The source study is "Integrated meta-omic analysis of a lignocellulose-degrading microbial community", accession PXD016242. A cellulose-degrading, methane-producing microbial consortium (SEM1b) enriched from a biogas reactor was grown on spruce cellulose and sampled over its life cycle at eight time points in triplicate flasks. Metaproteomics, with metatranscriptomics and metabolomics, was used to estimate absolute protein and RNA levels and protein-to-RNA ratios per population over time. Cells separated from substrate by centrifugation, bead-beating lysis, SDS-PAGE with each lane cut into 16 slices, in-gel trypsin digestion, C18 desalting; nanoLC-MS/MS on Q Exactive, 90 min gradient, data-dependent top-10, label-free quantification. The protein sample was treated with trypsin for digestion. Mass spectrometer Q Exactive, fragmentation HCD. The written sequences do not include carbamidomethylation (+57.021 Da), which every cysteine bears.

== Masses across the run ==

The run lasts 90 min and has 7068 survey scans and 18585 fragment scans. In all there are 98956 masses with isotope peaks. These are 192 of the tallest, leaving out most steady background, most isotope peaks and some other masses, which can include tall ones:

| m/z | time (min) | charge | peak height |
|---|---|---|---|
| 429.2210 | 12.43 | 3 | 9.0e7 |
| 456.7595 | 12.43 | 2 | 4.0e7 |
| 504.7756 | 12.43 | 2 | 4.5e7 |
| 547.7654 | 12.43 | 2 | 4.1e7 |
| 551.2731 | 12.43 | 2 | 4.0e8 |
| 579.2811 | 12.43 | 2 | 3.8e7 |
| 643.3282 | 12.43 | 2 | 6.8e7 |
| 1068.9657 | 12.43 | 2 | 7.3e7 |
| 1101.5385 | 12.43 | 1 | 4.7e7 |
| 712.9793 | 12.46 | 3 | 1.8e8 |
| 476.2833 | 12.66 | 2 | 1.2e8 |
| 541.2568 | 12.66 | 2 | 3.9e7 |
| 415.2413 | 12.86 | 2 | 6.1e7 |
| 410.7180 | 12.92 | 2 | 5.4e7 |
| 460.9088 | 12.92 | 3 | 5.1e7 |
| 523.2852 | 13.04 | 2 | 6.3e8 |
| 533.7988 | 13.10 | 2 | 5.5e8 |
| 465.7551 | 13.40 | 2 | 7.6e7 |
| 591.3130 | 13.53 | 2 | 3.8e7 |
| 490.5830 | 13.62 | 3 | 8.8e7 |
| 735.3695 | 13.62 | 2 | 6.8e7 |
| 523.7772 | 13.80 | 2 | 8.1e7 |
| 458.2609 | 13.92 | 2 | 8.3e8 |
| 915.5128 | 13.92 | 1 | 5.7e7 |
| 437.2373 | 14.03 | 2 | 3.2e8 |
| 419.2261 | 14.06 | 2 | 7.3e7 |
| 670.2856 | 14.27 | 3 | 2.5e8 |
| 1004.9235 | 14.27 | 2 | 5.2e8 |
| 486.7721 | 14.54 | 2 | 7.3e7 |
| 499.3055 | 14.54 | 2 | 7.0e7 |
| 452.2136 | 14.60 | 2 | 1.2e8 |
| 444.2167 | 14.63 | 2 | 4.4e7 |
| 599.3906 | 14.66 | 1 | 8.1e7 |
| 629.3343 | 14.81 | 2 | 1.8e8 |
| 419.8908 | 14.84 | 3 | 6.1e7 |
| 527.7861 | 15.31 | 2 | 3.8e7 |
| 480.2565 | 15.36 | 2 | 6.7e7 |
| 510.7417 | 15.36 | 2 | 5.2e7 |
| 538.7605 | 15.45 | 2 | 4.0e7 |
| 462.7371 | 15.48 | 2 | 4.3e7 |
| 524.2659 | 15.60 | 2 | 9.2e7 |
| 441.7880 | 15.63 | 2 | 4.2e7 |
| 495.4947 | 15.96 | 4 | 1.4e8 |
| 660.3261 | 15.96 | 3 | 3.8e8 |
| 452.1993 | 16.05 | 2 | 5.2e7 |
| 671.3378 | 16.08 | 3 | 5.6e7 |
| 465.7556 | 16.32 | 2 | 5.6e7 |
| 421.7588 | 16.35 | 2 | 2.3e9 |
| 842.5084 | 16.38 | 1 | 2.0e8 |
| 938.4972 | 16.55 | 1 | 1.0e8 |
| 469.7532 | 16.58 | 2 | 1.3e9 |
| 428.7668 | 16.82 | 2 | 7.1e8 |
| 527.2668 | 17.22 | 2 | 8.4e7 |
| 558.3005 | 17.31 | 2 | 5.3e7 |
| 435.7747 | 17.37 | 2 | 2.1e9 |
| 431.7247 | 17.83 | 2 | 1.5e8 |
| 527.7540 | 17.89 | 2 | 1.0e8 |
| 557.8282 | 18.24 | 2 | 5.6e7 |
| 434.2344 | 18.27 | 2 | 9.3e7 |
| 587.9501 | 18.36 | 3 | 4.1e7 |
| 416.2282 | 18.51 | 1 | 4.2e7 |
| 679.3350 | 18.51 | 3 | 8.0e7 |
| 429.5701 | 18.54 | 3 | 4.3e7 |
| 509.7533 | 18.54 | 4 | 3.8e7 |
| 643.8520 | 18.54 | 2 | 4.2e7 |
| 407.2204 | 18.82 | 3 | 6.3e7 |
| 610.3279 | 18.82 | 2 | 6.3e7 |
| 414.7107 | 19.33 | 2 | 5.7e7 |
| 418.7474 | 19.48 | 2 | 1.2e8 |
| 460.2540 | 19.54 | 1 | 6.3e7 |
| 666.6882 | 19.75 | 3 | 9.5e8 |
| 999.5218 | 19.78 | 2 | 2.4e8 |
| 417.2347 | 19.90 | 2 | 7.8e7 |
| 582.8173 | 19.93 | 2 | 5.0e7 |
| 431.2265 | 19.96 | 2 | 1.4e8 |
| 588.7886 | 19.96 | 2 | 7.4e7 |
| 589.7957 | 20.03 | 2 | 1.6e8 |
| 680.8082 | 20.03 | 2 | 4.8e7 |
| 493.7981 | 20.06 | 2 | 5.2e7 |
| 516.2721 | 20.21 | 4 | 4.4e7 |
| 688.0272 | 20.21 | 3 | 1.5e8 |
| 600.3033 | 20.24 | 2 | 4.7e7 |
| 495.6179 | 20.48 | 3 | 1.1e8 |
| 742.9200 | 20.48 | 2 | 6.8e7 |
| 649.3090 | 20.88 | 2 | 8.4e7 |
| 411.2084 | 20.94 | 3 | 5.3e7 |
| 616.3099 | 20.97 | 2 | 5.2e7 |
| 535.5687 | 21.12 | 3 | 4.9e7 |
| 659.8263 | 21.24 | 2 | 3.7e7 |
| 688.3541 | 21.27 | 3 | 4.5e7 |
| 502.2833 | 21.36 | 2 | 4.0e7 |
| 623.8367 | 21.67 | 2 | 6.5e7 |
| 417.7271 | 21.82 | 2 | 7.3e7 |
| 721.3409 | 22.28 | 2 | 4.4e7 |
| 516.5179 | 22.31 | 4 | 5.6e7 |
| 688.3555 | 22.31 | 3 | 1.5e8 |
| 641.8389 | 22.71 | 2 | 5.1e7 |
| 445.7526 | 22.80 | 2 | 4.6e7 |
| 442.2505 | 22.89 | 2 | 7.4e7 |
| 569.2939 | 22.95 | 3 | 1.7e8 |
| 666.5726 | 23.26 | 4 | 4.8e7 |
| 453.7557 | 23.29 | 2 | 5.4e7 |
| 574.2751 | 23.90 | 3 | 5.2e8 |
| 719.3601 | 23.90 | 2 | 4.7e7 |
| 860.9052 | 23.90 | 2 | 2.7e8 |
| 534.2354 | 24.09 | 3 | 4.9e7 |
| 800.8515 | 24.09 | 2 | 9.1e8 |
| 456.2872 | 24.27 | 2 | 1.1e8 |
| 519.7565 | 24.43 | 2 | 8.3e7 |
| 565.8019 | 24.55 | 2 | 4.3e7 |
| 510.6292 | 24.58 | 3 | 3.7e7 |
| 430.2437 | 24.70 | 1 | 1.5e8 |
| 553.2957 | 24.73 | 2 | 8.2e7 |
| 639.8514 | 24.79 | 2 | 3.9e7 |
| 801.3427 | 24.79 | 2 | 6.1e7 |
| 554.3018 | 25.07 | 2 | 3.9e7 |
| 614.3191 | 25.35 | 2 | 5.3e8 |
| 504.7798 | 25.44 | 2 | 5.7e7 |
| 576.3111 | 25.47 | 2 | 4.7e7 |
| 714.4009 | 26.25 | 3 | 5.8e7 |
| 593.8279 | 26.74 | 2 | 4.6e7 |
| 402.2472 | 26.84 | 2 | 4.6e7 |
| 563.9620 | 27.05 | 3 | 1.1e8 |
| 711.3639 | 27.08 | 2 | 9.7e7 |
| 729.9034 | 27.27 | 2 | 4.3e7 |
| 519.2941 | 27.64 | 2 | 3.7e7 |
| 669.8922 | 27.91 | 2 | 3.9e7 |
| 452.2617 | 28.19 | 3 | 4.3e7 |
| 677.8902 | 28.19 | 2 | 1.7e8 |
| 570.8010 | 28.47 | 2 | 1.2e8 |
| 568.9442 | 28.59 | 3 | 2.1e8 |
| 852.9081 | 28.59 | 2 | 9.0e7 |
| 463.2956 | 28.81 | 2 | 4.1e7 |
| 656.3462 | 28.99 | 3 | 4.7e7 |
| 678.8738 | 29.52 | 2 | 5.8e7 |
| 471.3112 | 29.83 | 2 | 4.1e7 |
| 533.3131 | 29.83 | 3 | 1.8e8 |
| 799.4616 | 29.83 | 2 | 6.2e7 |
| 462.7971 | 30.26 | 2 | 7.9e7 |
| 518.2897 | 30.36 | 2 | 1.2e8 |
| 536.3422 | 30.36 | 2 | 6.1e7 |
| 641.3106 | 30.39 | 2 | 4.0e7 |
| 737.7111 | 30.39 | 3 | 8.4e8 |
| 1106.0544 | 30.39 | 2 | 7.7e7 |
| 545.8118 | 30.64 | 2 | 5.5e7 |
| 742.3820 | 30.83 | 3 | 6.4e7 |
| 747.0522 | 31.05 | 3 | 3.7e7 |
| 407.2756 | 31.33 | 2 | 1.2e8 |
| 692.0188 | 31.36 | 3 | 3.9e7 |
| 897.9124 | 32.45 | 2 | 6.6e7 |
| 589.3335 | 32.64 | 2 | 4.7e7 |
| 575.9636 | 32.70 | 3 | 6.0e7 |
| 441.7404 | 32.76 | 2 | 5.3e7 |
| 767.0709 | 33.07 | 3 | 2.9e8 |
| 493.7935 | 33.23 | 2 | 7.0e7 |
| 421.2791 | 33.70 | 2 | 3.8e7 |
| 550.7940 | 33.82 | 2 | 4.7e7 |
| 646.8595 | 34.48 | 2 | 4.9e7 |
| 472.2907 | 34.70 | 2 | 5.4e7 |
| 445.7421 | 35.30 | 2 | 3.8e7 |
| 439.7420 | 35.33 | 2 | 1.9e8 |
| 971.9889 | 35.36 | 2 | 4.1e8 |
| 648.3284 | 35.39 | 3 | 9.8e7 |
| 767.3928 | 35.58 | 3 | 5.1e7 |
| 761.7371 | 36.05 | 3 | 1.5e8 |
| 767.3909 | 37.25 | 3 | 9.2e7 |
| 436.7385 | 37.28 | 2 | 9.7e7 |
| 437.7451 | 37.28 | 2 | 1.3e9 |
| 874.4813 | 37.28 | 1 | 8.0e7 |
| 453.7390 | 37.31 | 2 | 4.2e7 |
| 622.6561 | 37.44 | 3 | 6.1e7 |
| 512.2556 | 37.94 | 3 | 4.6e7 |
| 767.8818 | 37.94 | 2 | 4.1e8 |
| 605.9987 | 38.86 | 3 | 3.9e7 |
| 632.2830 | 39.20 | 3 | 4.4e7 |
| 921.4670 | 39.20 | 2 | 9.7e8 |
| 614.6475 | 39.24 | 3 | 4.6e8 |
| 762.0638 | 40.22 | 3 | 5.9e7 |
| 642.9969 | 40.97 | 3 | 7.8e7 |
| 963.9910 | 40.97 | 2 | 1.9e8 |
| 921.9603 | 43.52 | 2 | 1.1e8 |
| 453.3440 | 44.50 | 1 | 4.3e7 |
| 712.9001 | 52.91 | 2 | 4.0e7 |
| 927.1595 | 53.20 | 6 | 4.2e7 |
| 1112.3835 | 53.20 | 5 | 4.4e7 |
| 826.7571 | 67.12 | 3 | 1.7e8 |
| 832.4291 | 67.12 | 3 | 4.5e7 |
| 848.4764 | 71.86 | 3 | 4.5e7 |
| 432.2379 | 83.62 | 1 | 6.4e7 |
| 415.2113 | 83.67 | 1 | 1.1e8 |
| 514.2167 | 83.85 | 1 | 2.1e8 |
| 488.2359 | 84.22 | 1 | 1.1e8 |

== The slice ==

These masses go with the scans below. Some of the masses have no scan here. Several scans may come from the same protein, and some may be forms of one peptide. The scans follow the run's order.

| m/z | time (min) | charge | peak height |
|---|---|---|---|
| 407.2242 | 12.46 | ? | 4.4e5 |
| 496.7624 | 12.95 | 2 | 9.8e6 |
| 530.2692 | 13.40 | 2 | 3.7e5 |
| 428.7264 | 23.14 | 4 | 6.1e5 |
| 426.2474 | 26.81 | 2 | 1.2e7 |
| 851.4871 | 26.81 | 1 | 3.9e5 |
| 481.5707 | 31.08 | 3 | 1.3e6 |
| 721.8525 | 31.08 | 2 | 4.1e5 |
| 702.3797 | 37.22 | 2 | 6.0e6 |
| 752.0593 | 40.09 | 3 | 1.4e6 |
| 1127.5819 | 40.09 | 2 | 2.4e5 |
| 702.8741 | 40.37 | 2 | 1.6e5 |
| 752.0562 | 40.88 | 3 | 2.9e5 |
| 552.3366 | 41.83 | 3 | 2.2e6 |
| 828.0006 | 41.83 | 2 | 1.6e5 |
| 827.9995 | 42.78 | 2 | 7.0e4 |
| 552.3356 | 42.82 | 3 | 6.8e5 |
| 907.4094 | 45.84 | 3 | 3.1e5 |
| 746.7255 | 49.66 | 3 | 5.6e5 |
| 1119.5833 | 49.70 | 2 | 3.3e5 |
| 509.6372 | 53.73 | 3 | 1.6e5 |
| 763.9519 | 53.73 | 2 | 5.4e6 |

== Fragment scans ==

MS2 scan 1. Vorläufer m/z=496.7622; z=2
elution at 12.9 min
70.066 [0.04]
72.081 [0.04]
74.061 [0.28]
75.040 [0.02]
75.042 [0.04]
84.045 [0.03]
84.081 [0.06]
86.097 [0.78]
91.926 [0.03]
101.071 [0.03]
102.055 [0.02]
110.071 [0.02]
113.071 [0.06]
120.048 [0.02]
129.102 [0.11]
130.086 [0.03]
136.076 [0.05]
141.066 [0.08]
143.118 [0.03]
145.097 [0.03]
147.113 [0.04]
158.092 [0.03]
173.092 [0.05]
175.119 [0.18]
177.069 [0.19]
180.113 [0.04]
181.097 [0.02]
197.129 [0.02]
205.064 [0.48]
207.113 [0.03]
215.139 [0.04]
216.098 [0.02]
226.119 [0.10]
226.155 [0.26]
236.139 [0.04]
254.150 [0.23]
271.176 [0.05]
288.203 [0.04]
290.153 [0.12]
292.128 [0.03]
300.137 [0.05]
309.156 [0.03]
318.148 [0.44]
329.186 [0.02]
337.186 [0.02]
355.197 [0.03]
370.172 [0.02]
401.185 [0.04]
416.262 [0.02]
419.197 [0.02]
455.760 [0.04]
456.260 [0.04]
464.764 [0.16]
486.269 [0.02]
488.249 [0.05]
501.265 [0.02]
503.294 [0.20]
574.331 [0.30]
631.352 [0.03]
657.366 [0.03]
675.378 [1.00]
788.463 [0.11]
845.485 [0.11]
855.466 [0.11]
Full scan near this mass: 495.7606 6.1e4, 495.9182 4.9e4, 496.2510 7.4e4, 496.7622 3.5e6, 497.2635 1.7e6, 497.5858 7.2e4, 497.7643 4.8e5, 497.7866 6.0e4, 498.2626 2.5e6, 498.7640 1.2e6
ID: M[+15.9949]GITASQIR
Confidence: 99%
From: Redox-sensing transcriptional repressor Rex (rex, A3DGE0, Acetivibrio thermocellus)
Assigned peaks: 675.378 (y6), 86.097 (immonium L/I), 205.064 (b2), 318.148 (b3), 574.331 (y5), 74.061 (immonium T), 254.150 (b3-CH4SO), 503.294 (y4), 177.069 (a2), 175.119 (y1), 464.764 (parent-CH4SO^2), 290.153 (a3), 788.463 (y7), 845.485 (y8), 141.066 (b2-CH4SO), 173.092 (internal TA), 271.176 (y2-NH3), 488.249 (parent-NH3^2), 300.137 (b3-H2O), 215.139 (internal IT), 288.203 (y2), 401.185 (b4-H2O), 84.045 (immonium Q-NH3), 101.071 (immonium Q), 355.197 (b4-CH4SO), 657.366 (y6-H2O), 145.097 (internal TA-CO), 158.092 (y1-NH3), 216.098 (internal SQ), 329.186 (y6-H2O^2), 197.129 (internal IT-H2O), 416.262 (y3), 120.048 (a1), 486.269 (y4-NH3), 419.197 (b4)

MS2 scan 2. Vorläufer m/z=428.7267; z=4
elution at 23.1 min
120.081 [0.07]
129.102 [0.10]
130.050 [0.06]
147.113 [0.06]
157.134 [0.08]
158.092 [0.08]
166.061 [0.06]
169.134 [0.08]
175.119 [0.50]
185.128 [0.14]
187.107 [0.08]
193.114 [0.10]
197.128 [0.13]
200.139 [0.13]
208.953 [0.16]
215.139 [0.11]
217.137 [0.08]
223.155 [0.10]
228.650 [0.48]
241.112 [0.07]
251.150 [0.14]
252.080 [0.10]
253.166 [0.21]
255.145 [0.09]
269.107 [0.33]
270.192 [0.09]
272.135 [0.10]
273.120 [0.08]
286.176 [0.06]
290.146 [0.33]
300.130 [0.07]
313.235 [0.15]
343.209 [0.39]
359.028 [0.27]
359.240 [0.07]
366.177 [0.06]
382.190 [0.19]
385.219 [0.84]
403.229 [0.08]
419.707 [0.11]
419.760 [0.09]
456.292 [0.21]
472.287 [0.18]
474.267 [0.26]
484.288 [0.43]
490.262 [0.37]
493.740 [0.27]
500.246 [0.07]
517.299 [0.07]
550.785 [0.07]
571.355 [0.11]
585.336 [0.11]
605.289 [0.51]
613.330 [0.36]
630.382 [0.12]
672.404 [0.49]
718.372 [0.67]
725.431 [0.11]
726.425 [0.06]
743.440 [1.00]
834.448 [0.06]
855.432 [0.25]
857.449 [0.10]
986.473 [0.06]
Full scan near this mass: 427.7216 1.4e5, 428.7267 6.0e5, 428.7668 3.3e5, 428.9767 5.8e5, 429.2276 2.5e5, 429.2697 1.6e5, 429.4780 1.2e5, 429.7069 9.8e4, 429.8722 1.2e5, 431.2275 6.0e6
ID: IRDVEIMHLDSLDR
Confidence: 99%
From: Redox-sensing transcriptional repressor Rex (rex, A3DGE0, Acetivibrio thermocellus)
Assigned peaks: 385.219 (b3), 718.372 (y6), 605.289 (y5), 175.119 (y1), 484.288 (b4), 490.262 (y4), 613.330 (b5), 269.107 (internal MH), 290.146 (y2), 493.740 (y8^2), 855.432 (y7), 456.292 (a4), 253.166 (b2-NH3), 382.190 (internal IMH), 251.150 (internal HL), 585.336 (a5), 419.707 (y7-NH3^2), 223.155 (internal HL-CO), 857.449 (b7), 193.114 (b3^2), 272.135 (y2-H2O), 270.192 (b2), 158.092 (y1-NH3), 403.229 (y3), 273.120 (y2-NH3), 500.246 (internal RDVE), 241.112 (internal MH-CO), 366.177 (internal HLD), 986.473 (y8)

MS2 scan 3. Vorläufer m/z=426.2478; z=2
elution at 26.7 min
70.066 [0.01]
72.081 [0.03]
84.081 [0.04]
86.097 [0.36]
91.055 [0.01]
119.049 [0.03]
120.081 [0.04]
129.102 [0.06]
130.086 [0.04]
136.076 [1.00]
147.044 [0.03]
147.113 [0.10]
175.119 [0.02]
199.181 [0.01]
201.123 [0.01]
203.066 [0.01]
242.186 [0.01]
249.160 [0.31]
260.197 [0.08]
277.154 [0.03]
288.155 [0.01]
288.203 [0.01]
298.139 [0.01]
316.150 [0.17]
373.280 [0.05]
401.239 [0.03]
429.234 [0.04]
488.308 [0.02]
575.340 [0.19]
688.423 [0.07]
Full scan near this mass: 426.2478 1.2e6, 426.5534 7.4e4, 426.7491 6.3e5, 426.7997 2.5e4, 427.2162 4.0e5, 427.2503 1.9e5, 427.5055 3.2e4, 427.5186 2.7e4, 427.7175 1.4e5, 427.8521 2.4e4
ID: YLSDLLK
Confidence: 99%
From: Redox-sensing transcriptional repressor Rex (rex, A3DGE0, Acetivibrio thermocellus)
Assigned peaks: 136.076 (immonium Y), 86.097 (immonium L/I), 249.160 (a2), 575.340 (y5), 316.150 (internal LSD), 147.113 (y1), 260.197 (y2), 688.423 (y6), 129.102 (y1-H2O), 373.280 (y3), 130.086 (y1-NH3), 84.081 (immonium K-NH3), 429.234 (internal LSDL), 277.154 (b2), 488.308 (y4), 201.123 (internal LS), 298.139 (internal LSD-H2O), 203.066 (internal SD), 242.186 (y2-H2O)

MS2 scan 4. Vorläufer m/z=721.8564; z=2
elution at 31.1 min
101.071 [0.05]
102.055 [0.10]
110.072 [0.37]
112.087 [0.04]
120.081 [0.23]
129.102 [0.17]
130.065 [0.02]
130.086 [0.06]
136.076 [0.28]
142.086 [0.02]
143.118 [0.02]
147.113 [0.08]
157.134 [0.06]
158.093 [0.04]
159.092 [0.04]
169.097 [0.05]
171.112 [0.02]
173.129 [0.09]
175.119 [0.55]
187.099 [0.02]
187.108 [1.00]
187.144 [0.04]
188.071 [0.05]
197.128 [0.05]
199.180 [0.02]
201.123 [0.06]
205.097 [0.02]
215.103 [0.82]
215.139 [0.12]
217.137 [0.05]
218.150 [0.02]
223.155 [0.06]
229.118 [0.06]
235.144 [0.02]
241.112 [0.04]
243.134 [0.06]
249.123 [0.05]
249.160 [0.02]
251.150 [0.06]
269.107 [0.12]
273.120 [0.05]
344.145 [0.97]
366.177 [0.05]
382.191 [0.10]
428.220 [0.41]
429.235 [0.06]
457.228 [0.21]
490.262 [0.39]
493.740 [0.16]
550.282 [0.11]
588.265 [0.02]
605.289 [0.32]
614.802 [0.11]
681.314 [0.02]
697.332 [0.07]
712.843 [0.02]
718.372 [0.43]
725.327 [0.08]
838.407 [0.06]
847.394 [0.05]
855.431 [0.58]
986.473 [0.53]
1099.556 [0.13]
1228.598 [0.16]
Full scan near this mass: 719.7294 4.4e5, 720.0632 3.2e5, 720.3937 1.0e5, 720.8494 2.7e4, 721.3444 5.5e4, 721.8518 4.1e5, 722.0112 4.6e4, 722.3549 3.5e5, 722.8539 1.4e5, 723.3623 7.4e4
Against scan 2, the neutral mass is about 269.18 Da lighter. Shared peaks include that scan's y1, y4, y5, y6, y7, y8 and y8^2. Moved by the same mass: that scan's b4 to 215.103 (b2 here), b5 to 344.145 (b3 here), b7 to 588.265 (b5 here).
ID: DVEIMHLDSLDR
Confidence: 90%
From: Redox-sensing transcriptional repressor Rex (rex, A3DGE0, Acetivibrio thermocellus)
Assigned peaks: 187.108 (a2), 344.145 (b3), 215.103 (b2), 855.431 (y7), 175.119 (y1), 986.473 (y8), 718.372 (y6), 428.220 (y7^2), 490.262 (y4), 110.072 (immonium H), 605.289 (y5), 457.228 (b4), 493.740 (y8^2), 1228.598 (y10), 1099.556 (y9), 269.107 (internal MH), 215.139 (internal EI-CO), 614.802 (y10^2), 550.282 (y9^2), 102.055 (immonium E), 382.191 (internal IMH), 173.129 (internal SL-CO), 725.327 (b6), 697.332 (a6), 243.134 (internal EI), 201.123 (internal SL), 229.118 (internal VE), 223.155 (internal HL-CO), 838.407 (b7), 429.235 (a4), 251.150 (internal HL), 273.120 (y2-NH3), 366.177 (internal HLD), 241.112 (internal MH-CO), 112.087 (immonium R-NH3), 158.093 (y1-NH3), 712.843 (parent-H2O^2), 588.265 (b5)

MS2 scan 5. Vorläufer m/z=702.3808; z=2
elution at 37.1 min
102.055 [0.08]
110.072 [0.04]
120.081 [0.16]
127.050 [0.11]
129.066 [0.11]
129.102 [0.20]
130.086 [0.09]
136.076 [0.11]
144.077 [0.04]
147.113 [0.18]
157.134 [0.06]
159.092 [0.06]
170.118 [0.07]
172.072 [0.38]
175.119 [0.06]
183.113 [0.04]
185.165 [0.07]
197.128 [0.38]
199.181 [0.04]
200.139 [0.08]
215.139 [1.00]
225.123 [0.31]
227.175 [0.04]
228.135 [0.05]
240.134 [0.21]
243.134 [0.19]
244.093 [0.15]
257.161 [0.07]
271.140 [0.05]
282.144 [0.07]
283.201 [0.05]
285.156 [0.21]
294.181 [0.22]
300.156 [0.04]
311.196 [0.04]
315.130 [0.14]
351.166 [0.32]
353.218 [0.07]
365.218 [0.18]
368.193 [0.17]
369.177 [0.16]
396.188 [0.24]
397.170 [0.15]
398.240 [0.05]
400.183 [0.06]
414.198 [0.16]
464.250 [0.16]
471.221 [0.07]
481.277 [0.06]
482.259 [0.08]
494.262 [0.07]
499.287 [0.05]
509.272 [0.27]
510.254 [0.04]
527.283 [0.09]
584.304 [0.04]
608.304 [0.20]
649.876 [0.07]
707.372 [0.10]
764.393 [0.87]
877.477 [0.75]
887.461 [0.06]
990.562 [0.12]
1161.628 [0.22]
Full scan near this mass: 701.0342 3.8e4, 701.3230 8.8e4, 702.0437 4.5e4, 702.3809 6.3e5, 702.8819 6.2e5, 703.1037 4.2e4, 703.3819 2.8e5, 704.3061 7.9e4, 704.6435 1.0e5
ID: EIGNILGVNEAFK
Confidence: 99%
From: Redox-sensing transcriptional repressor Rex (rex, A3DGE0, Acetivibrio thermocellus)
Assigned peaks: 215.139 (a2), 764.393 (y7), 877.477 (y8), 172.072 (internal GN), 225.123 (b2-H2O), 509.272 (b5-H2O), 396.188 (b4-H2O), 1161.628 (y11), 294.181 (y2), 285.156 (internal IGN), 129.102 (y1-H2O), 608.304 (y5), 243.134 (b2), 365.218 (y3), 147.113 (y1), 414.198 (b4), 120.081 (immonium F), 397.170 (b4-NH3), 244.093 (internal NE), 315.130 (internal NEA), 990.562 (y9), 707.372 (y6), 527.283 (b5), 130.086 (y1-NH3), 102.055 (a1), 200.139 (internal NI-CO), 494.262 (y4), 282.144 (b3-H2O), 400.183 (internal GVNE), 228.135 (internal NI), 499.287 (a5), 271.140 (internal GVN), 398.240 (internal IGNI), 300.156 (b3), 144.077 (internal GN-CO), 199.181 (internal IL-CO), 227.175 (internal IL), 510.254 (b5-NH3)

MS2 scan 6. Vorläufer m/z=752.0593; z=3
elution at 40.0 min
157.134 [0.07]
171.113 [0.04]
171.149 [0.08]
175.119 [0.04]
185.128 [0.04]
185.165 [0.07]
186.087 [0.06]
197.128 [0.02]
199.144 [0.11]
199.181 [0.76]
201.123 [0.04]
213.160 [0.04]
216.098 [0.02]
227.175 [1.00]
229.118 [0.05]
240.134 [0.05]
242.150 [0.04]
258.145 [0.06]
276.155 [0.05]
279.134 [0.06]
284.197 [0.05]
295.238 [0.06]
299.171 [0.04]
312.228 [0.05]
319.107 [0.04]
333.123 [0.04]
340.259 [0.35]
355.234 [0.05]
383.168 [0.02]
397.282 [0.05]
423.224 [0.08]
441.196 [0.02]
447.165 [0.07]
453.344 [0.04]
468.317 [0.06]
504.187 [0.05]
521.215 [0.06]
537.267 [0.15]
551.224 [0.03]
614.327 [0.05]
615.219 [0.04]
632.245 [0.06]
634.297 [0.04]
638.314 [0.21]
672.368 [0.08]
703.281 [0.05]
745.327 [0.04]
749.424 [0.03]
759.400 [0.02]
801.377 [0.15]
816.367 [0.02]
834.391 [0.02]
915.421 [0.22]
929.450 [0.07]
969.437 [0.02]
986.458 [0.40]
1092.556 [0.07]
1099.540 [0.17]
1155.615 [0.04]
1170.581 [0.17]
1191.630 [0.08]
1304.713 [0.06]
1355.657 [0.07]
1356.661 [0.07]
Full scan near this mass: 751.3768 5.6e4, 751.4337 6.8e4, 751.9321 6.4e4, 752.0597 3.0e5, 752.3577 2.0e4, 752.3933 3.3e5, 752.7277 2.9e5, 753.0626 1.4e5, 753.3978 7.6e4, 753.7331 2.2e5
ID: IIIIGAGNM[+15.9949]GQALANYTNFEK
Confidence: 99%
From: Redox-sensing transcriptional repressor Rex (rex, A3DGE0, Acetivibrio thermocellus)
Assigned peaks: 227.175 (b2), 199.181 (a2), 986.458 (y8), 340.259 (b3), 915.421 (y7), 638.314 (y5), 1170.581 (y10), 1099.540 (y9), 537.267 (y4), 801.377 (y6), 423.224 (y3), 447.165 (internal NM[+15.9949]GQ), 1356.661 (y12 iso1), 157.134 (internal AL-CO), 1355.657 (y12), 258.145 (y2-H2O), 186.087 (internal GQ), 284.197 (internal IIG), 397.282 (internal IIIG), 355.234 (internal IIGA), 276.155 (y2), 1155.615 (b12), 333.123 (internal M[+15.9949]GQ), 242.150 (internal IGA), 319.107 (internal GNM[+15.9949]), 299.171 (internal LAN), 171.113 (internal IG), 185.128 (internal AL), 453.344 (b4), 216.098 (internal TN), 969.437 (y8-NH3)

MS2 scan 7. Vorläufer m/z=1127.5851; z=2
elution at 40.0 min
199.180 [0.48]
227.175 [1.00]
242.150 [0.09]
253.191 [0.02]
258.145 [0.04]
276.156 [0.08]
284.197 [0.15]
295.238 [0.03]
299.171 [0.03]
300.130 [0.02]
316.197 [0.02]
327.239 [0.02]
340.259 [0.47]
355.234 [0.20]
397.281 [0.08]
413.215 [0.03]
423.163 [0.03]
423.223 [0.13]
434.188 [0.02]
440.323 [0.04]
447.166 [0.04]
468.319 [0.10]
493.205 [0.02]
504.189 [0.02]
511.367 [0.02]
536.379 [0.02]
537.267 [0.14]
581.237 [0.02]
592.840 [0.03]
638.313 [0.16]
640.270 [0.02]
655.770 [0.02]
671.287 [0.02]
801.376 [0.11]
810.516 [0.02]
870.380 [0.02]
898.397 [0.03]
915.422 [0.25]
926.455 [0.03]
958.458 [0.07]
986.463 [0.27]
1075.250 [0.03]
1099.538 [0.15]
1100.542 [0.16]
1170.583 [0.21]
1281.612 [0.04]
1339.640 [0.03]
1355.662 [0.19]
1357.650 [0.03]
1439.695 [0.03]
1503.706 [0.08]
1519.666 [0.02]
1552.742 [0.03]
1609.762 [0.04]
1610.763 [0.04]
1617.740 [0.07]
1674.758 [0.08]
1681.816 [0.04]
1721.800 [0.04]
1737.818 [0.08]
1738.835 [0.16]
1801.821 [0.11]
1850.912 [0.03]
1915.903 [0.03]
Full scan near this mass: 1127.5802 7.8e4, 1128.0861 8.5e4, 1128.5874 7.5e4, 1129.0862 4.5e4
Same neutral mass as scan 6, at another charge and at about the same time. Recurring here: that scan's y4, y5, y6, y7, y8, y9, y10 and y12.
ID: IIIIGAGNM[+15.9949]GQALANYTNFEK
Confidence: 99%
From: Redox-sensing transcriptional repressor Rex (rex, A3DGE0, Acetivibrio thermocellus)
Assigned peaks: 227.175 (b2), 199.180 (a2), 340.259 (b3), 986.463 (y8), 915.422 (y7), 1170.583 (y10), 355.234 (internal IIGA), 1355.662 (y12), 1738.835 (y17-CH4SO iso1), 638.313 (y5), 1100.542 (y9 iso1), 284.197 (internal IIG), 1099.538 (y9), 537.267 (y4), 423.223 (y3), 1801.821 (y17), 801.376 (y6), 242.150 (internal IGA), 276.156 (y2), 1737.818 (y17-CH4SO), 397.281 (internal IIIG), 447.166 (internal NM[+15.9949]GQ), 1610.763 (y15-CH4SO iso1), 258.145 (y2-H2O), 1609.762 (y15-CH4SO), 1281.612 (y11-NH3), 1850.912 (y18-CH4SO), 1552.742 (y14-CH4SO), 898.397 (y7-NH3), 299.171 (internal LAN), 300.130 (internal GAGN), 493.205 (internal NYTN)

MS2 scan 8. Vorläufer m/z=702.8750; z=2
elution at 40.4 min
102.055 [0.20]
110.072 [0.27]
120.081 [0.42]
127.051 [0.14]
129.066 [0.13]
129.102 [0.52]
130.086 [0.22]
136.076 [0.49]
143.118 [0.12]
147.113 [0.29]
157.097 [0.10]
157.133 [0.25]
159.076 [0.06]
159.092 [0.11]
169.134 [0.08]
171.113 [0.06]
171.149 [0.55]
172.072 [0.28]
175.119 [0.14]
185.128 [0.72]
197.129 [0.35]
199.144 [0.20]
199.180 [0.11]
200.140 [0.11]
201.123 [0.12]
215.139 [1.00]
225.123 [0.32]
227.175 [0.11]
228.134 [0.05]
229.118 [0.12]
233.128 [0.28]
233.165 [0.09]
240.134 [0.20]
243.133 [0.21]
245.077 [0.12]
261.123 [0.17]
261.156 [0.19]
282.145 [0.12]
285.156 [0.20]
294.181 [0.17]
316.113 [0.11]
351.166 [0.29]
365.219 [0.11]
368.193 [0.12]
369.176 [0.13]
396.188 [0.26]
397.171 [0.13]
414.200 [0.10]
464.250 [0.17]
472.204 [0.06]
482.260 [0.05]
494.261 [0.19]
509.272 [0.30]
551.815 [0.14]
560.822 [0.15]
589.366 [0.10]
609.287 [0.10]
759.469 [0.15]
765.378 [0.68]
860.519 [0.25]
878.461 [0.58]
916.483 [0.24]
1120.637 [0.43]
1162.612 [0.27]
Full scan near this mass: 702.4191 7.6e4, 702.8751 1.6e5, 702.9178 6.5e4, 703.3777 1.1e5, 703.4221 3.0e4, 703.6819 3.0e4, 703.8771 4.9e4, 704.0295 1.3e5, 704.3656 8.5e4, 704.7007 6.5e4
Compared with scan 5, this peptide measures about 0.99 Da heavier. Recurring here: that scan's b2, b4, y1, y2, y3 and y4. Moved by the same mass: that scan's y5 to 609.287, y7 to 765.378, y8 to 878.461, y11 to 1162.612.
ID: EIGNILGVN[+0.9840]EAFK
Confidence: 99%
From: Redox-sensing transcriptional repressor Rex (rex, A3DGE0, Acetivibrio thermocellus)
Assigned peaks: 215.139 (a2), 765.378 (y7), 878.461 (y8), 129.102 (y1-H2O), 120.081 (immonium F), 225.123 (b2-H2O), 509.272 (b5-H2O), 147.113 (y1), 1162.612 (y11), 396.188 (b4-H2O), 130.086 (y1-NH3), 243.133 (b2), 102.055 (a1), 285.156 (internal IGN), 494.261 (y4), 294.181 (y2), 397.171 (b4-NH3), 282.145 (b3-H2O), 316.113 (internal N[+0.9840]EA), 365.219 (y3), 414.200 (b4), 609.287 (y5)

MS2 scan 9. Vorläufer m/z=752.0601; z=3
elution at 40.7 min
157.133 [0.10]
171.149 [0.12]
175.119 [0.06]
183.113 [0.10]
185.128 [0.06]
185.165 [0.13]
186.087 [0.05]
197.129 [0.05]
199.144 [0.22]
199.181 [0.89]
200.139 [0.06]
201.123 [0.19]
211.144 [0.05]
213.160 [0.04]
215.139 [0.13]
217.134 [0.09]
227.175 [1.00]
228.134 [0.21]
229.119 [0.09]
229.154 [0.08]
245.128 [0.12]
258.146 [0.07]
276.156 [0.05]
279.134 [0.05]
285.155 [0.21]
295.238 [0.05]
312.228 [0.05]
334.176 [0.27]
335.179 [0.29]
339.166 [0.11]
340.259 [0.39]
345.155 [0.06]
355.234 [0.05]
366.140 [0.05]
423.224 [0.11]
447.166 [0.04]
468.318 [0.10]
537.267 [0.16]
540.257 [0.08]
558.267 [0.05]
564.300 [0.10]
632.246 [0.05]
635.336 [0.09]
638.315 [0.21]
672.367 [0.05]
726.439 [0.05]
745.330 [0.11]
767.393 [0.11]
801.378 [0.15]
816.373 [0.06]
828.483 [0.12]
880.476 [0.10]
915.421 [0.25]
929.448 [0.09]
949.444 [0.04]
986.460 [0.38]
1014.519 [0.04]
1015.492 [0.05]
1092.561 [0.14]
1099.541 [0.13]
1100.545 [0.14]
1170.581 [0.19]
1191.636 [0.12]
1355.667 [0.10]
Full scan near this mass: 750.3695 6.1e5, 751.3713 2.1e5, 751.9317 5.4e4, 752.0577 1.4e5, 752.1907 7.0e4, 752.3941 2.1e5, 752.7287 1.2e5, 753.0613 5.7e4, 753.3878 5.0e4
The same precursor as scan 6. Recurring here: that scan's y4, y5, y6, y7, y8, y9, y10 and y12.
ID: IIIIGAGNM[+15.9949]GQALANYTNFEK
Confidence: 99%
From: Redox-sensing transcriptional repressor Rex (rex, A3DGE0, Acetivibrio thermocellus)
Assigned peaks: 227.175 (b2), 199.181 (a2), 340.259 (b3), 986.460 (y8), 915.421 (y7), 638.315 (y5), 1170.581 (y10), 537.267 (y4), 801.378 (y6), 1100.545 (y9 iso1), 1099.541 (y9), 423.224 (y3), 157.133 (internal AL-CO), 1355.667 (y12), 258.146 (y2-H2O), 185.128 (internal AL), 186.087 (internal GQ), 355.234 (internal IIGA), 276.156 (y2), 949.444 (y18-NH3^2), 447.166 (internal NM[+15.9949]GQ)

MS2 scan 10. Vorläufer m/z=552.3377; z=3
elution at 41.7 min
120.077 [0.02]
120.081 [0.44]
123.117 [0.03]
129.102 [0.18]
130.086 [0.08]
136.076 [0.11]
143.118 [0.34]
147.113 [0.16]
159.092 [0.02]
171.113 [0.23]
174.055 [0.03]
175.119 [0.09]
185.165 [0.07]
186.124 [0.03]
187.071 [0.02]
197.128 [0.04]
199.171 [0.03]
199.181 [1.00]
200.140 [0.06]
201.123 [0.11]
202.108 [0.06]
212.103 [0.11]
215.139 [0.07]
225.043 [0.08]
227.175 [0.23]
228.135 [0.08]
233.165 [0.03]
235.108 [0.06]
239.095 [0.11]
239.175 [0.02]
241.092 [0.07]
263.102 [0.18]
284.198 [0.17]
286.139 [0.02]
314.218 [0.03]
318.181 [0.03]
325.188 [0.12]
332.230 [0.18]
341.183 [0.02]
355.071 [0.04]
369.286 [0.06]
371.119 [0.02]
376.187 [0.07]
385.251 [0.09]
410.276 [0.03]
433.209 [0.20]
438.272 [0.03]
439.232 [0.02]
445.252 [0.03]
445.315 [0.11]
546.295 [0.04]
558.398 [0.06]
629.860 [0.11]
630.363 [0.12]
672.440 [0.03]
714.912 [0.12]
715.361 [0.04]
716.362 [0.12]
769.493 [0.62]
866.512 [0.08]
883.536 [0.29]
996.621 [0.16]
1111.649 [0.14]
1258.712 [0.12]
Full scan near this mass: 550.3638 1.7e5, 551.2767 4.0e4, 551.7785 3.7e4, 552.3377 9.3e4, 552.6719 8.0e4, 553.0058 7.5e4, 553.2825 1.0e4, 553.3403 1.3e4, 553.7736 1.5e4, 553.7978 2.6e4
ID: LIGIFDINPNLIGKK
Confidence: 99%
From: Redox-sensing transcriptional repressor Rex (rex, A3DGE0, Acetivibrio thermocellus)
Assigned peaks: 199.181 (a2), 769.493 (y7), 120.081 (immonium F), 143.118 (internal IG-CO), 883.536 (y8), 227.175 (b2), 171.113 (internal IG), 433.209 (internal GIFD), 263.102 (internal FD), 129.102 (y1-H2O), 332.230 (y3), 284.198 (b3), 996.621 (y9), 147.113 (y1), 1111.649 (y10), 714.912 (y13^2), 325.188 (internal INP), 1258.712 (y11), 630.363 (y11^2 iso1), 445.315 (y4), 629.860 (y11^2), 212.103 (internal NP), 385.251 (y7^2), 866.512 (y8-NH3), 228.135 (internal IN), 130.086 (y1-NH3), 376.187 (internal IFD), 200.140 (internal IN-CO), 235.108 (internal FD-CO), 558.398 (y5), 318.181 (internal GIF), 186.124 (internal GK), 672.440 (y6), 314.218 (y3-H2O), 438.272 (internal PNLI), 439.232 (internal INPN)

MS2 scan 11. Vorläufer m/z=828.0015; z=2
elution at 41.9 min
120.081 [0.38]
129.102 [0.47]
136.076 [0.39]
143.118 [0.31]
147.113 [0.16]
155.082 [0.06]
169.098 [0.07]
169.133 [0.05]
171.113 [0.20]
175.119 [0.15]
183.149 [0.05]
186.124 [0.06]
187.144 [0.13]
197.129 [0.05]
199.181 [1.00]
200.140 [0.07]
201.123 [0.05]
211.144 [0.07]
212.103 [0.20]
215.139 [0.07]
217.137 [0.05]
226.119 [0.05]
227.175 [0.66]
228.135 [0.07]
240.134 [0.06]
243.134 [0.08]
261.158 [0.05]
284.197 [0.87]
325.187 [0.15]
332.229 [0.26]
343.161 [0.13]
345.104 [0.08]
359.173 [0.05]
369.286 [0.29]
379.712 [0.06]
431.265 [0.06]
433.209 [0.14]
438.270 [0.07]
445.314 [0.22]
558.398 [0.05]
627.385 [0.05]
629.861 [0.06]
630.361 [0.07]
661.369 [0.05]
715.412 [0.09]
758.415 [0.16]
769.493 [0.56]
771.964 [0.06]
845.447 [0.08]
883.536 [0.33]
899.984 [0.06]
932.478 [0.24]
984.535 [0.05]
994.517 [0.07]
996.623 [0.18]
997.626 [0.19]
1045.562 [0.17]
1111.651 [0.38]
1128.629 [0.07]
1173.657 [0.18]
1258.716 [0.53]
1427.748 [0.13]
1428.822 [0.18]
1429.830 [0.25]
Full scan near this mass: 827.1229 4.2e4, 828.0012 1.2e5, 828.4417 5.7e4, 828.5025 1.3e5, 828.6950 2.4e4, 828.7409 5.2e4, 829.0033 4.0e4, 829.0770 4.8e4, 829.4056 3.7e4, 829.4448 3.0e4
Same neutral mass as scan 10, in a different charge state and at about the same time. Shared peaks include scan 10's y4, y5, y7, y8, y9, y10, y11 and y11^2.
ID: LIGIFDINPNLIGKK
Confidence: 99%
From: Redox-sensing transcriptional repressor Rex (rex, A3DGE0, Acetivibrio thermocellus)
Assigned peaks: 199.181 (a2), 284.197 (b3), 227.175 (b2), 769.493 (y7), 1258.716 (y11), 129.102 (y1-H2O), 1111.651 (y10), 120.081 (immonium F), 883.536 (y8), 143.118 (internal IG-CO), 332.229 (y3), 1429.830 (y13 iso1), 445.314 (y4), 212.103 (internal NP), 171.113 (internal IG), 997.626 (y9 iso1), 996.623 (y9), 1428.822 (y13), 147.113 (y1), 325.187 (internal INP), 433.209 (internal GIFD), 343.161 (internal DIN), 228.135 (internal IN), 200.140 (internal IN-CO), 438.270 (internal PNLI), 630.361 (y11^2 iso1), 186.124 (internal GK), 431.265 (internal IGIF), 629.861 (y11^2), 261.158 (internal IF), 558.398 (y5)
Probably co-isolated: IITHPNFNGNTLDNDIMLIKLSSPATLNSR/4 at m/z 828.19, with 175.119 (y1), 758.415 (y7), 845.447 (y8), 932.478 (y9), 994.517 (b9), 1045.562 (y10), 1173.657 (y11)

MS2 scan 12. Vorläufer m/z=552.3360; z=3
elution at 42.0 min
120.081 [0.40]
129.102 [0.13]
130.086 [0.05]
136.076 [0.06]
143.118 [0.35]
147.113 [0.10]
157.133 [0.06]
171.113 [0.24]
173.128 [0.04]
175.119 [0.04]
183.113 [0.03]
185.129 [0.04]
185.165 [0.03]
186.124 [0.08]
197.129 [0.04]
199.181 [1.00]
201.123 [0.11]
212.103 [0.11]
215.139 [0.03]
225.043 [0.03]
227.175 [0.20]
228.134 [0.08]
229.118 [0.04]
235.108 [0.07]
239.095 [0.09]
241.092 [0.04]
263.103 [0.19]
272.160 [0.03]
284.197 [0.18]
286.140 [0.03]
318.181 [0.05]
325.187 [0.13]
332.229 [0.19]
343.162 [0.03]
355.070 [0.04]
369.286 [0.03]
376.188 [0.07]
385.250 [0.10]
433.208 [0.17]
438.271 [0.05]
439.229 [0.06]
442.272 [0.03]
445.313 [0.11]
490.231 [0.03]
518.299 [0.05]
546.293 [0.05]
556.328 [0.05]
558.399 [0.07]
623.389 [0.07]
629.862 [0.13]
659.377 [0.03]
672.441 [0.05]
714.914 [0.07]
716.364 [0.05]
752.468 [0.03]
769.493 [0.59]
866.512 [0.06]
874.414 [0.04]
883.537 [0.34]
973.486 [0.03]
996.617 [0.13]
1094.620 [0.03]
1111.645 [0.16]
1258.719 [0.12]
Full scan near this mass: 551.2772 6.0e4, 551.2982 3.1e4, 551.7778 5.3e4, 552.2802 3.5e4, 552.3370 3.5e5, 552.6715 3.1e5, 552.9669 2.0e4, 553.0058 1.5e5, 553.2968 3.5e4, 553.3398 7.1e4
The same neutral mass as scan 11, at another charge and at about the same time. Shared peaks include scan 11's y4, y5, y7, y8, y9, y10, y11 and y11^2.
ID: LIGIFDINPNLIGKK
Confidence: 99%
From: Redox-sensing transcriptional repressor Rex (rex, A3DGE0, Acetivibrio thermocellus)
Assigned peaks: 199.181 (a2), 769.493 (y7), 120.081 (immonium F), 143.118 (internal IG-CO), 883.537 (y8), 171.113 (internal IG), 227.175 (b2), 332.229 (y3), 263.103 (internal FD), 284.197 (b3), 433.208 (internal GIFD), 1111.645 (y10), 129.102 (y1-H2O), 629.862 (y11^2), 996.617 (y9), 325.187 (internal INP), 1258.719 (y11), 212.103 (internal NP), 445.313 (y4), 201.123 (internal DI-CO), 147.113 (y1), 385.250 (y7^2), 186.124 (internal GK), 228.134 (internal IN), 376.188 (internal IFD), 558.399 (y5), 623.389 (internal PNLIGK), 235.108 (internal FD-CO), 714.914 (y13^2), 439.229 (internal INPN), 866.512 (y8-NH3), 556.328 (y10^2), 130.086 (y1-NH3), 672.441 (y6), 438.271 (internal PNLI), 318.181 (internal GIF), 229.118 (internal DI), 659.377 (b6), 442.272 (y8^2), 752.468 (y7-NH3), 343.162 (internal DIN), 490.231 (internal FDIN), 1094.620 (y10-NH3)

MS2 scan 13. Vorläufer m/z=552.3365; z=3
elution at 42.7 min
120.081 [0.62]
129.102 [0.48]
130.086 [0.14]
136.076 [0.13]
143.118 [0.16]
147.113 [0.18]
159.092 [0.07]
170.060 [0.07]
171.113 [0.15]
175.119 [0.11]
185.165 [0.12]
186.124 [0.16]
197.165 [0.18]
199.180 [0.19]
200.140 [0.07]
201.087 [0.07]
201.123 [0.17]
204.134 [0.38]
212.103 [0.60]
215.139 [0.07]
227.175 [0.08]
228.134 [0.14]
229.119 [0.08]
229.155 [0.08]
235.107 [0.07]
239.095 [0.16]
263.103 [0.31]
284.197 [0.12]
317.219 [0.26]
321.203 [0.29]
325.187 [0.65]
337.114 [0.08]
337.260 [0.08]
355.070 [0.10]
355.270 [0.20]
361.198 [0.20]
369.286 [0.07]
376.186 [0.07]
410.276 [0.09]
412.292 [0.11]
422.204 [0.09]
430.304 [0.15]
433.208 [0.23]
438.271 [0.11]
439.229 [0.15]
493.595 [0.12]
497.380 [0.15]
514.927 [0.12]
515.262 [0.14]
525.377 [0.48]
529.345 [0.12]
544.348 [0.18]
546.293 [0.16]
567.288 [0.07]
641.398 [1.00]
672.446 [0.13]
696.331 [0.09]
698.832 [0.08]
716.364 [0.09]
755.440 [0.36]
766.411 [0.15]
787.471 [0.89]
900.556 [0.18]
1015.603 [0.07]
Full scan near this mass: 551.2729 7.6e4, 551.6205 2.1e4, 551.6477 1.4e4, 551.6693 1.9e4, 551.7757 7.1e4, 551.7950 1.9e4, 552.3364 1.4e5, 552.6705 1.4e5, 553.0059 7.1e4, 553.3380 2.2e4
ID: KLIGIFDINPNLIGK
Confidence: 99%
From: Redox-sensing transcriptional repressor Rex (rex, A3DGE0, Acetivibrio thermocellus)
Assigned peaks: 641.398 (y6), 787.471 (b7), 325.187 (internal INP), 120.081 (immonium F), 212.103 (internal NP), 129.102 (y1-H2O), 525.377 (b5), 204.134 (y2), 755.440 (y7), 263.103 (internal FD), 321.203 (y6^2), 317.219 (y3), 433.208 (internal GIFD), 355.270 (b3), 199.180 (internal LI-CO), 544.348 (y5), 147.113 (y1), 900.556 (b8), 201.123 (internal DI-CO), 143.118 (internal IG-CO), 186.124 (y2-H2O), 439.229 (internal INPN), 497.380 (a5), 430.304 (y4), 171.113 (internal IG), 228.134 (internal IN), 130.086 (y1-NH3), 672.446 (b6), 284.197 (internal LIG), 412.292 (b4), 438.271 (internal PNLI), 227.175 (internal LI), 229.119 (internal DI), 337.260 (b3-H2O), 235.107 (internal FD-CO), 376.186 (internal IFD), 200.140 (internal IN-CO)

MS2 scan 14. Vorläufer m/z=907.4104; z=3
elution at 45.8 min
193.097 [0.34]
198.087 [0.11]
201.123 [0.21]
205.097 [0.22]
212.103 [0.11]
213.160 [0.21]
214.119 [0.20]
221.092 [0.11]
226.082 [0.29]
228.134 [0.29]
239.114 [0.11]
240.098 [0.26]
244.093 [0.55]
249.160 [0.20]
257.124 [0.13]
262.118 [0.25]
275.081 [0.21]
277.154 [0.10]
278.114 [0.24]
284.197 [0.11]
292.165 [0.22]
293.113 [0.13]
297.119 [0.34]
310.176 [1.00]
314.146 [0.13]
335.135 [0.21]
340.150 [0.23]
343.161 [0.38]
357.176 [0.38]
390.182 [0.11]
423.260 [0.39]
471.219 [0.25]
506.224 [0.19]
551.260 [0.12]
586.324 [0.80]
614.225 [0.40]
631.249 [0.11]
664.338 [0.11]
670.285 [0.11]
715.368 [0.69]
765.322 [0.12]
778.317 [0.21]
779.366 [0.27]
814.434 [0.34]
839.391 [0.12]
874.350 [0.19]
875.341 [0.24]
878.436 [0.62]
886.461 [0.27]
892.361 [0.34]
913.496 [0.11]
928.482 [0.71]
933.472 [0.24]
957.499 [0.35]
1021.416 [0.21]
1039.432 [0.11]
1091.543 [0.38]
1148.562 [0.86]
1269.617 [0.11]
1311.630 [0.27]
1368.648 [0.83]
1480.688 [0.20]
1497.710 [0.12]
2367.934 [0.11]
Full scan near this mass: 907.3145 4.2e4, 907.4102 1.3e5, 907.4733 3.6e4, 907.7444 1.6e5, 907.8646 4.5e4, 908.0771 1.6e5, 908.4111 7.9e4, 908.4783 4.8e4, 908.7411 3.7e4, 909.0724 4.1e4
ID: QDLNCFGGFGQQGYGYNVEYLYK
Confidence: 99%
From: Redox-sensing transcriptional repressor Rex (rex, A3DGE0, Acetivibrio thermocellus)
Assigned peaks: 310.176 (y2), 1148.562 (y9), 1368.648 (y11), 586.324 (y4), 928.482 (y7), 715.368 (y5), 244.093 (b2), 614.225 (b5-NH3), 423.260 (y3), 357.176 (b3), 1091.543 (y8), 343.161 (internal DLN), 892.361 (b8), 193.097 (internal GY-CO), 814.434 (y6), 226.082 (b2-H2O), 228.134 (internal LN), 1311.630 (y10), 471.219 (b4), 262.118 (internal FGG), 278.114 (internal YN), 875.341 (b8-NH3), 340.150 (b3-NH3), 205.097 (internal FG), 292.165 (y2-H2O), 1021.416 (b9-H2O), 778.317 (b6), 275.081 (internal NC), 335.135 (internal GYN), 214.119 (internal NV), 249.160 (internal YL-CO), 874.350 (b8-H2O), 506.224 (internal YNVE), 257.124 (internal QQ), 314.146 (internal GQQ), 293.113 (internal EY), 631.249 (b5), 221.092 (internal GY), 1039.432 (b9), 277.154 (internal YL)

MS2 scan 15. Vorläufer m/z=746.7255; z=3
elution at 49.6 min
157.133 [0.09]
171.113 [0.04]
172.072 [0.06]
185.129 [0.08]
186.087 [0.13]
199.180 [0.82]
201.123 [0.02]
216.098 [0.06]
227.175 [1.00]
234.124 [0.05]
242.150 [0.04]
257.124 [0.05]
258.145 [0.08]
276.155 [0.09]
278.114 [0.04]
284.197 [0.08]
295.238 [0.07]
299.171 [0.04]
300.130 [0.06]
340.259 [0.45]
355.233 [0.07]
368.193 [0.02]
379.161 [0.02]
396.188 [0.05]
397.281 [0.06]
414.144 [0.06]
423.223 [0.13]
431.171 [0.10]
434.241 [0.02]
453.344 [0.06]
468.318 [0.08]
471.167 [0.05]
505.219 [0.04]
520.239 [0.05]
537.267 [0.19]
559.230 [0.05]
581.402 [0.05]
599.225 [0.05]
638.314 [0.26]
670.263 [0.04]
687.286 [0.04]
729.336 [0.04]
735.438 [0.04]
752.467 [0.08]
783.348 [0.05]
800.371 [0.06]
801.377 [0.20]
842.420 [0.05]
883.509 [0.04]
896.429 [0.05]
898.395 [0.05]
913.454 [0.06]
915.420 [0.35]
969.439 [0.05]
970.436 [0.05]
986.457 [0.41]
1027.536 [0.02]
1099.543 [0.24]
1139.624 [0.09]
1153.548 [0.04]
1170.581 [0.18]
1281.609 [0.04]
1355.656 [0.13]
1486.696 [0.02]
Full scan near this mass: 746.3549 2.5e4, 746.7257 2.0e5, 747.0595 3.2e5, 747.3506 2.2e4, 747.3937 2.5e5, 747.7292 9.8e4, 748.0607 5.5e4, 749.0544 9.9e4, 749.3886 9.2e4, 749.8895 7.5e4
Relative to scan 7, the neutral mass is about 16.00 Da lighter. Shared peaks include that scan's y4, y5, y6, y7, y8, y9, y10 and y12.
ID: IIIIGAGNMGQALANYTNFEK
Confidence: 99%
From: Redox-sensing transcriptional repressor Rex (rex, A3DGE0, Acetivibrio thermocellus)
Assigned peaks: 227.175 (b2), 199.180 (a2), 340.259 (b3), 986.457 (y8), 915.420 (y7), 638.314 (y5), 1099.543 (y9), 801.377 (y6), 537.267 (y4), 1170.581 (y10), 1355.656 (y12), 186.087 (internal GQ), 423.223 (y3), 431.171 (internal NMGQ), 157.133 (internal AL-CO), 276.155 (y2), 1139.624 (b12), 185.129 (internal AL), 752.467 (b8), 284.197 (internal IIG), 258.145 (y2-H2O), 355.233 (internal IIGA), 453.344 (b4), 216.098 (internal TN), 172.072 (internal GN), 300.130 (internal GAGN), 397.281 (internal IIIG), 520.239 (y4-NH3), 970.436 (y8-NH3 iso1), 898.395 (y7-NH3), 969.439 (y8-NH3), 581.402 (b6), 257.124 (internal GQA), 883.509 (b9), 278.114 (internal NY), 1281.609 (y11-NH3), 171.113 (internal IG), 1153.548 (y10-NH3), 735.438 (b8-NH3), 242.150 (internal IGA), 299.171 (internal LAN), 379.161 (internal NYT), 1486.696 (y13)

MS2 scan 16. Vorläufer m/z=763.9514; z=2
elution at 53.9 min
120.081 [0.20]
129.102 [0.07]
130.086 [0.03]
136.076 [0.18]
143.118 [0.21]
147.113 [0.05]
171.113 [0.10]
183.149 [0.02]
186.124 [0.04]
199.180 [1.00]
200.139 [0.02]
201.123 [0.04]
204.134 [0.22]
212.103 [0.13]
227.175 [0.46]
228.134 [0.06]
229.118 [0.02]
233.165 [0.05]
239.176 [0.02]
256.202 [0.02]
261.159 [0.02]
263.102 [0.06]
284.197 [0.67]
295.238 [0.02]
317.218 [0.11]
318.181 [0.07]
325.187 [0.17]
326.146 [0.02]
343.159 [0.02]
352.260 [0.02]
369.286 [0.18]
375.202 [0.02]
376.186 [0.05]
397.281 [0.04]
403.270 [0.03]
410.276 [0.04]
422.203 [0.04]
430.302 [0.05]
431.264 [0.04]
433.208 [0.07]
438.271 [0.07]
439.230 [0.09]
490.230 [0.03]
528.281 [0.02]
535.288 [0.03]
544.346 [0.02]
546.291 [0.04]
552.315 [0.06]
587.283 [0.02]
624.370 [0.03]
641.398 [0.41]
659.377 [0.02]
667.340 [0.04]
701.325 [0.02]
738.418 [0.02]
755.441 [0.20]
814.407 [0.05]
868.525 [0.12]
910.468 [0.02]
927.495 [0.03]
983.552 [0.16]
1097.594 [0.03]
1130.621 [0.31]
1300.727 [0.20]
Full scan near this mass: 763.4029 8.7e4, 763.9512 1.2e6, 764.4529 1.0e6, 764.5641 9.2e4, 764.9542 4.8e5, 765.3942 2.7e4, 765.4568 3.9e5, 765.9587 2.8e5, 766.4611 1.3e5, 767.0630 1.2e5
Relative to scan 12, the neutral mass is about 128.10 Da lighter. Recurring here: scan 12's b2, b3, b6 and y1. Moved by the same mass: that scan's y3 to 204.134 (y2 here), y4 to 317.218 (y3 here), y5 to 430.302 (y4 here), y7 to 641.398 (y6 here), y8 to 755.441 (y7 here).
ID: LIGIFDINPNLIGK
Confidence: 99%
From: Redox-sensing transcriptional repressor Rex (rex, A3DGE0, Acetivibrio thermocellus)
Assigned peaks: 199.180 (a2), 284.197 (b3), 227.175 (b2), 641.398 (y6), 1130.621 (y10), 204.134 (y2), 143.118 (internal IG-CO), 120.081 (immonium F), 755.441 (y7), 1300.727 (y12), 369.286 (a4), 325.187 (internal INP), 983.552 (b9), 212.103 (internal NP), 868.525 (y8), 317.218 (y3), 171.113 (internal IG), 439.230 (internal INPN), 129.102 (y1-H2O), 438.271 (internal PNLI), 433.208 (internal GIFD), 318.181 (internal GIF), 263.102 (internal FD), 228.134 (internal IN), 147.113 (y1), 376.186 (internal IFD), 430.302 (y4), 233.165 (internal IF-CO), 431.264 (internal IGIF), 201.123 (internal DI-CO), 397.281 (b4), 186.124 (y2-H2O), 490.230 (internal FDIN), 624.370 (y6-NH3), 130.086 (y1-NH3), 1097.594 (b10), 261.159 (internal IF), 659.377 (b6), 326.146 (internal NPN), 544.346 (b5), 200.139 (internal IN-CO), 256.202 (a3), 343.159 (internal DIN), 738.418 (y7-NH3), 229.118 (internal DI)

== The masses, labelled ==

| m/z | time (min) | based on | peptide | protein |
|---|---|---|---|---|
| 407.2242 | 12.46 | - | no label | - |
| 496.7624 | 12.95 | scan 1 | M[+15.9949]GITASQIR | rex |
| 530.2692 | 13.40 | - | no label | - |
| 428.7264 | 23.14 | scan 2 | IRDVEIMHLDSLDR | rex |
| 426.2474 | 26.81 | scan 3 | YLSDLLK | rex |
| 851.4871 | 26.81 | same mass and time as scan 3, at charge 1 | YLSDLLK | rex |
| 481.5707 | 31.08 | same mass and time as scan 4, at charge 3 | DVEIMHLDSLDR | rex |
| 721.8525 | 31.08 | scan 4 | DVEIMHLDSLDR | rex |
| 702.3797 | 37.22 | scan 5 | EIGNILGVNEAFK | rex |
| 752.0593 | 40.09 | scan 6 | IIIIGAGNM[+15.9949]GQALANYTNFEK | rex |
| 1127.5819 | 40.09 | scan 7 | IIIIGAGNM[+15.9949]GQALANYTNFEK | rex |
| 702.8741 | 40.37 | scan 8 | EIGNILGVN[+0.9840]EAFK | rex |
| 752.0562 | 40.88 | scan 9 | IIIIGAGNM[+15.9949]GQALANYTNFEK | rex |
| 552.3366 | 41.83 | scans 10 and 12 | LIGIFDINPNLIGKK | rex |
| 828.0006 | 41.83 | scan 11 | LIGIFDINPNLIGKK | rex |
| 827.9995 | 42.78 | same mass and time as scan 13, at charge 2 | KLIGIFDINPNLIGK | rex |
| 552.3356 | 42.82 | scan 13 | KLIGIFDINPNLIGK | rex |
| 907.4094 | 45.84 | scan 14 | QDLNCFGGFGQQGYGYNVEYLYK | rex |
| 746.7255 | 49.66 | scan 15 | IIIIGAGNMGQALANYTNFEK | rex |
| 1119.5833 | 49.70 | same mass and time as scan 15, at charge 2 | IIIIGAGNMGQALANYTNFEK | rex |
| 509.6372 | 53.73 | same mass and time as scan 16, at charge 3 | LIGIFDINPNLIGK | rex |
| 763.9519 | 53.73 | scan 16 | LIGIFDINPNLIGK | rex |

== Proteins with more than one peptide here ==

- Scans 1, 2, 3, 4, 5, 6, 7, 8, 9, 10, 11, 12, 13, 14, 15 and 16: 10 peptides of Redox-sensing transcriptional repressor Rex (rex, A3DGE0, Acetivibrio thermocellus). These scans cover residues 21-27, 42-107 and 111-140 of its 217 residues.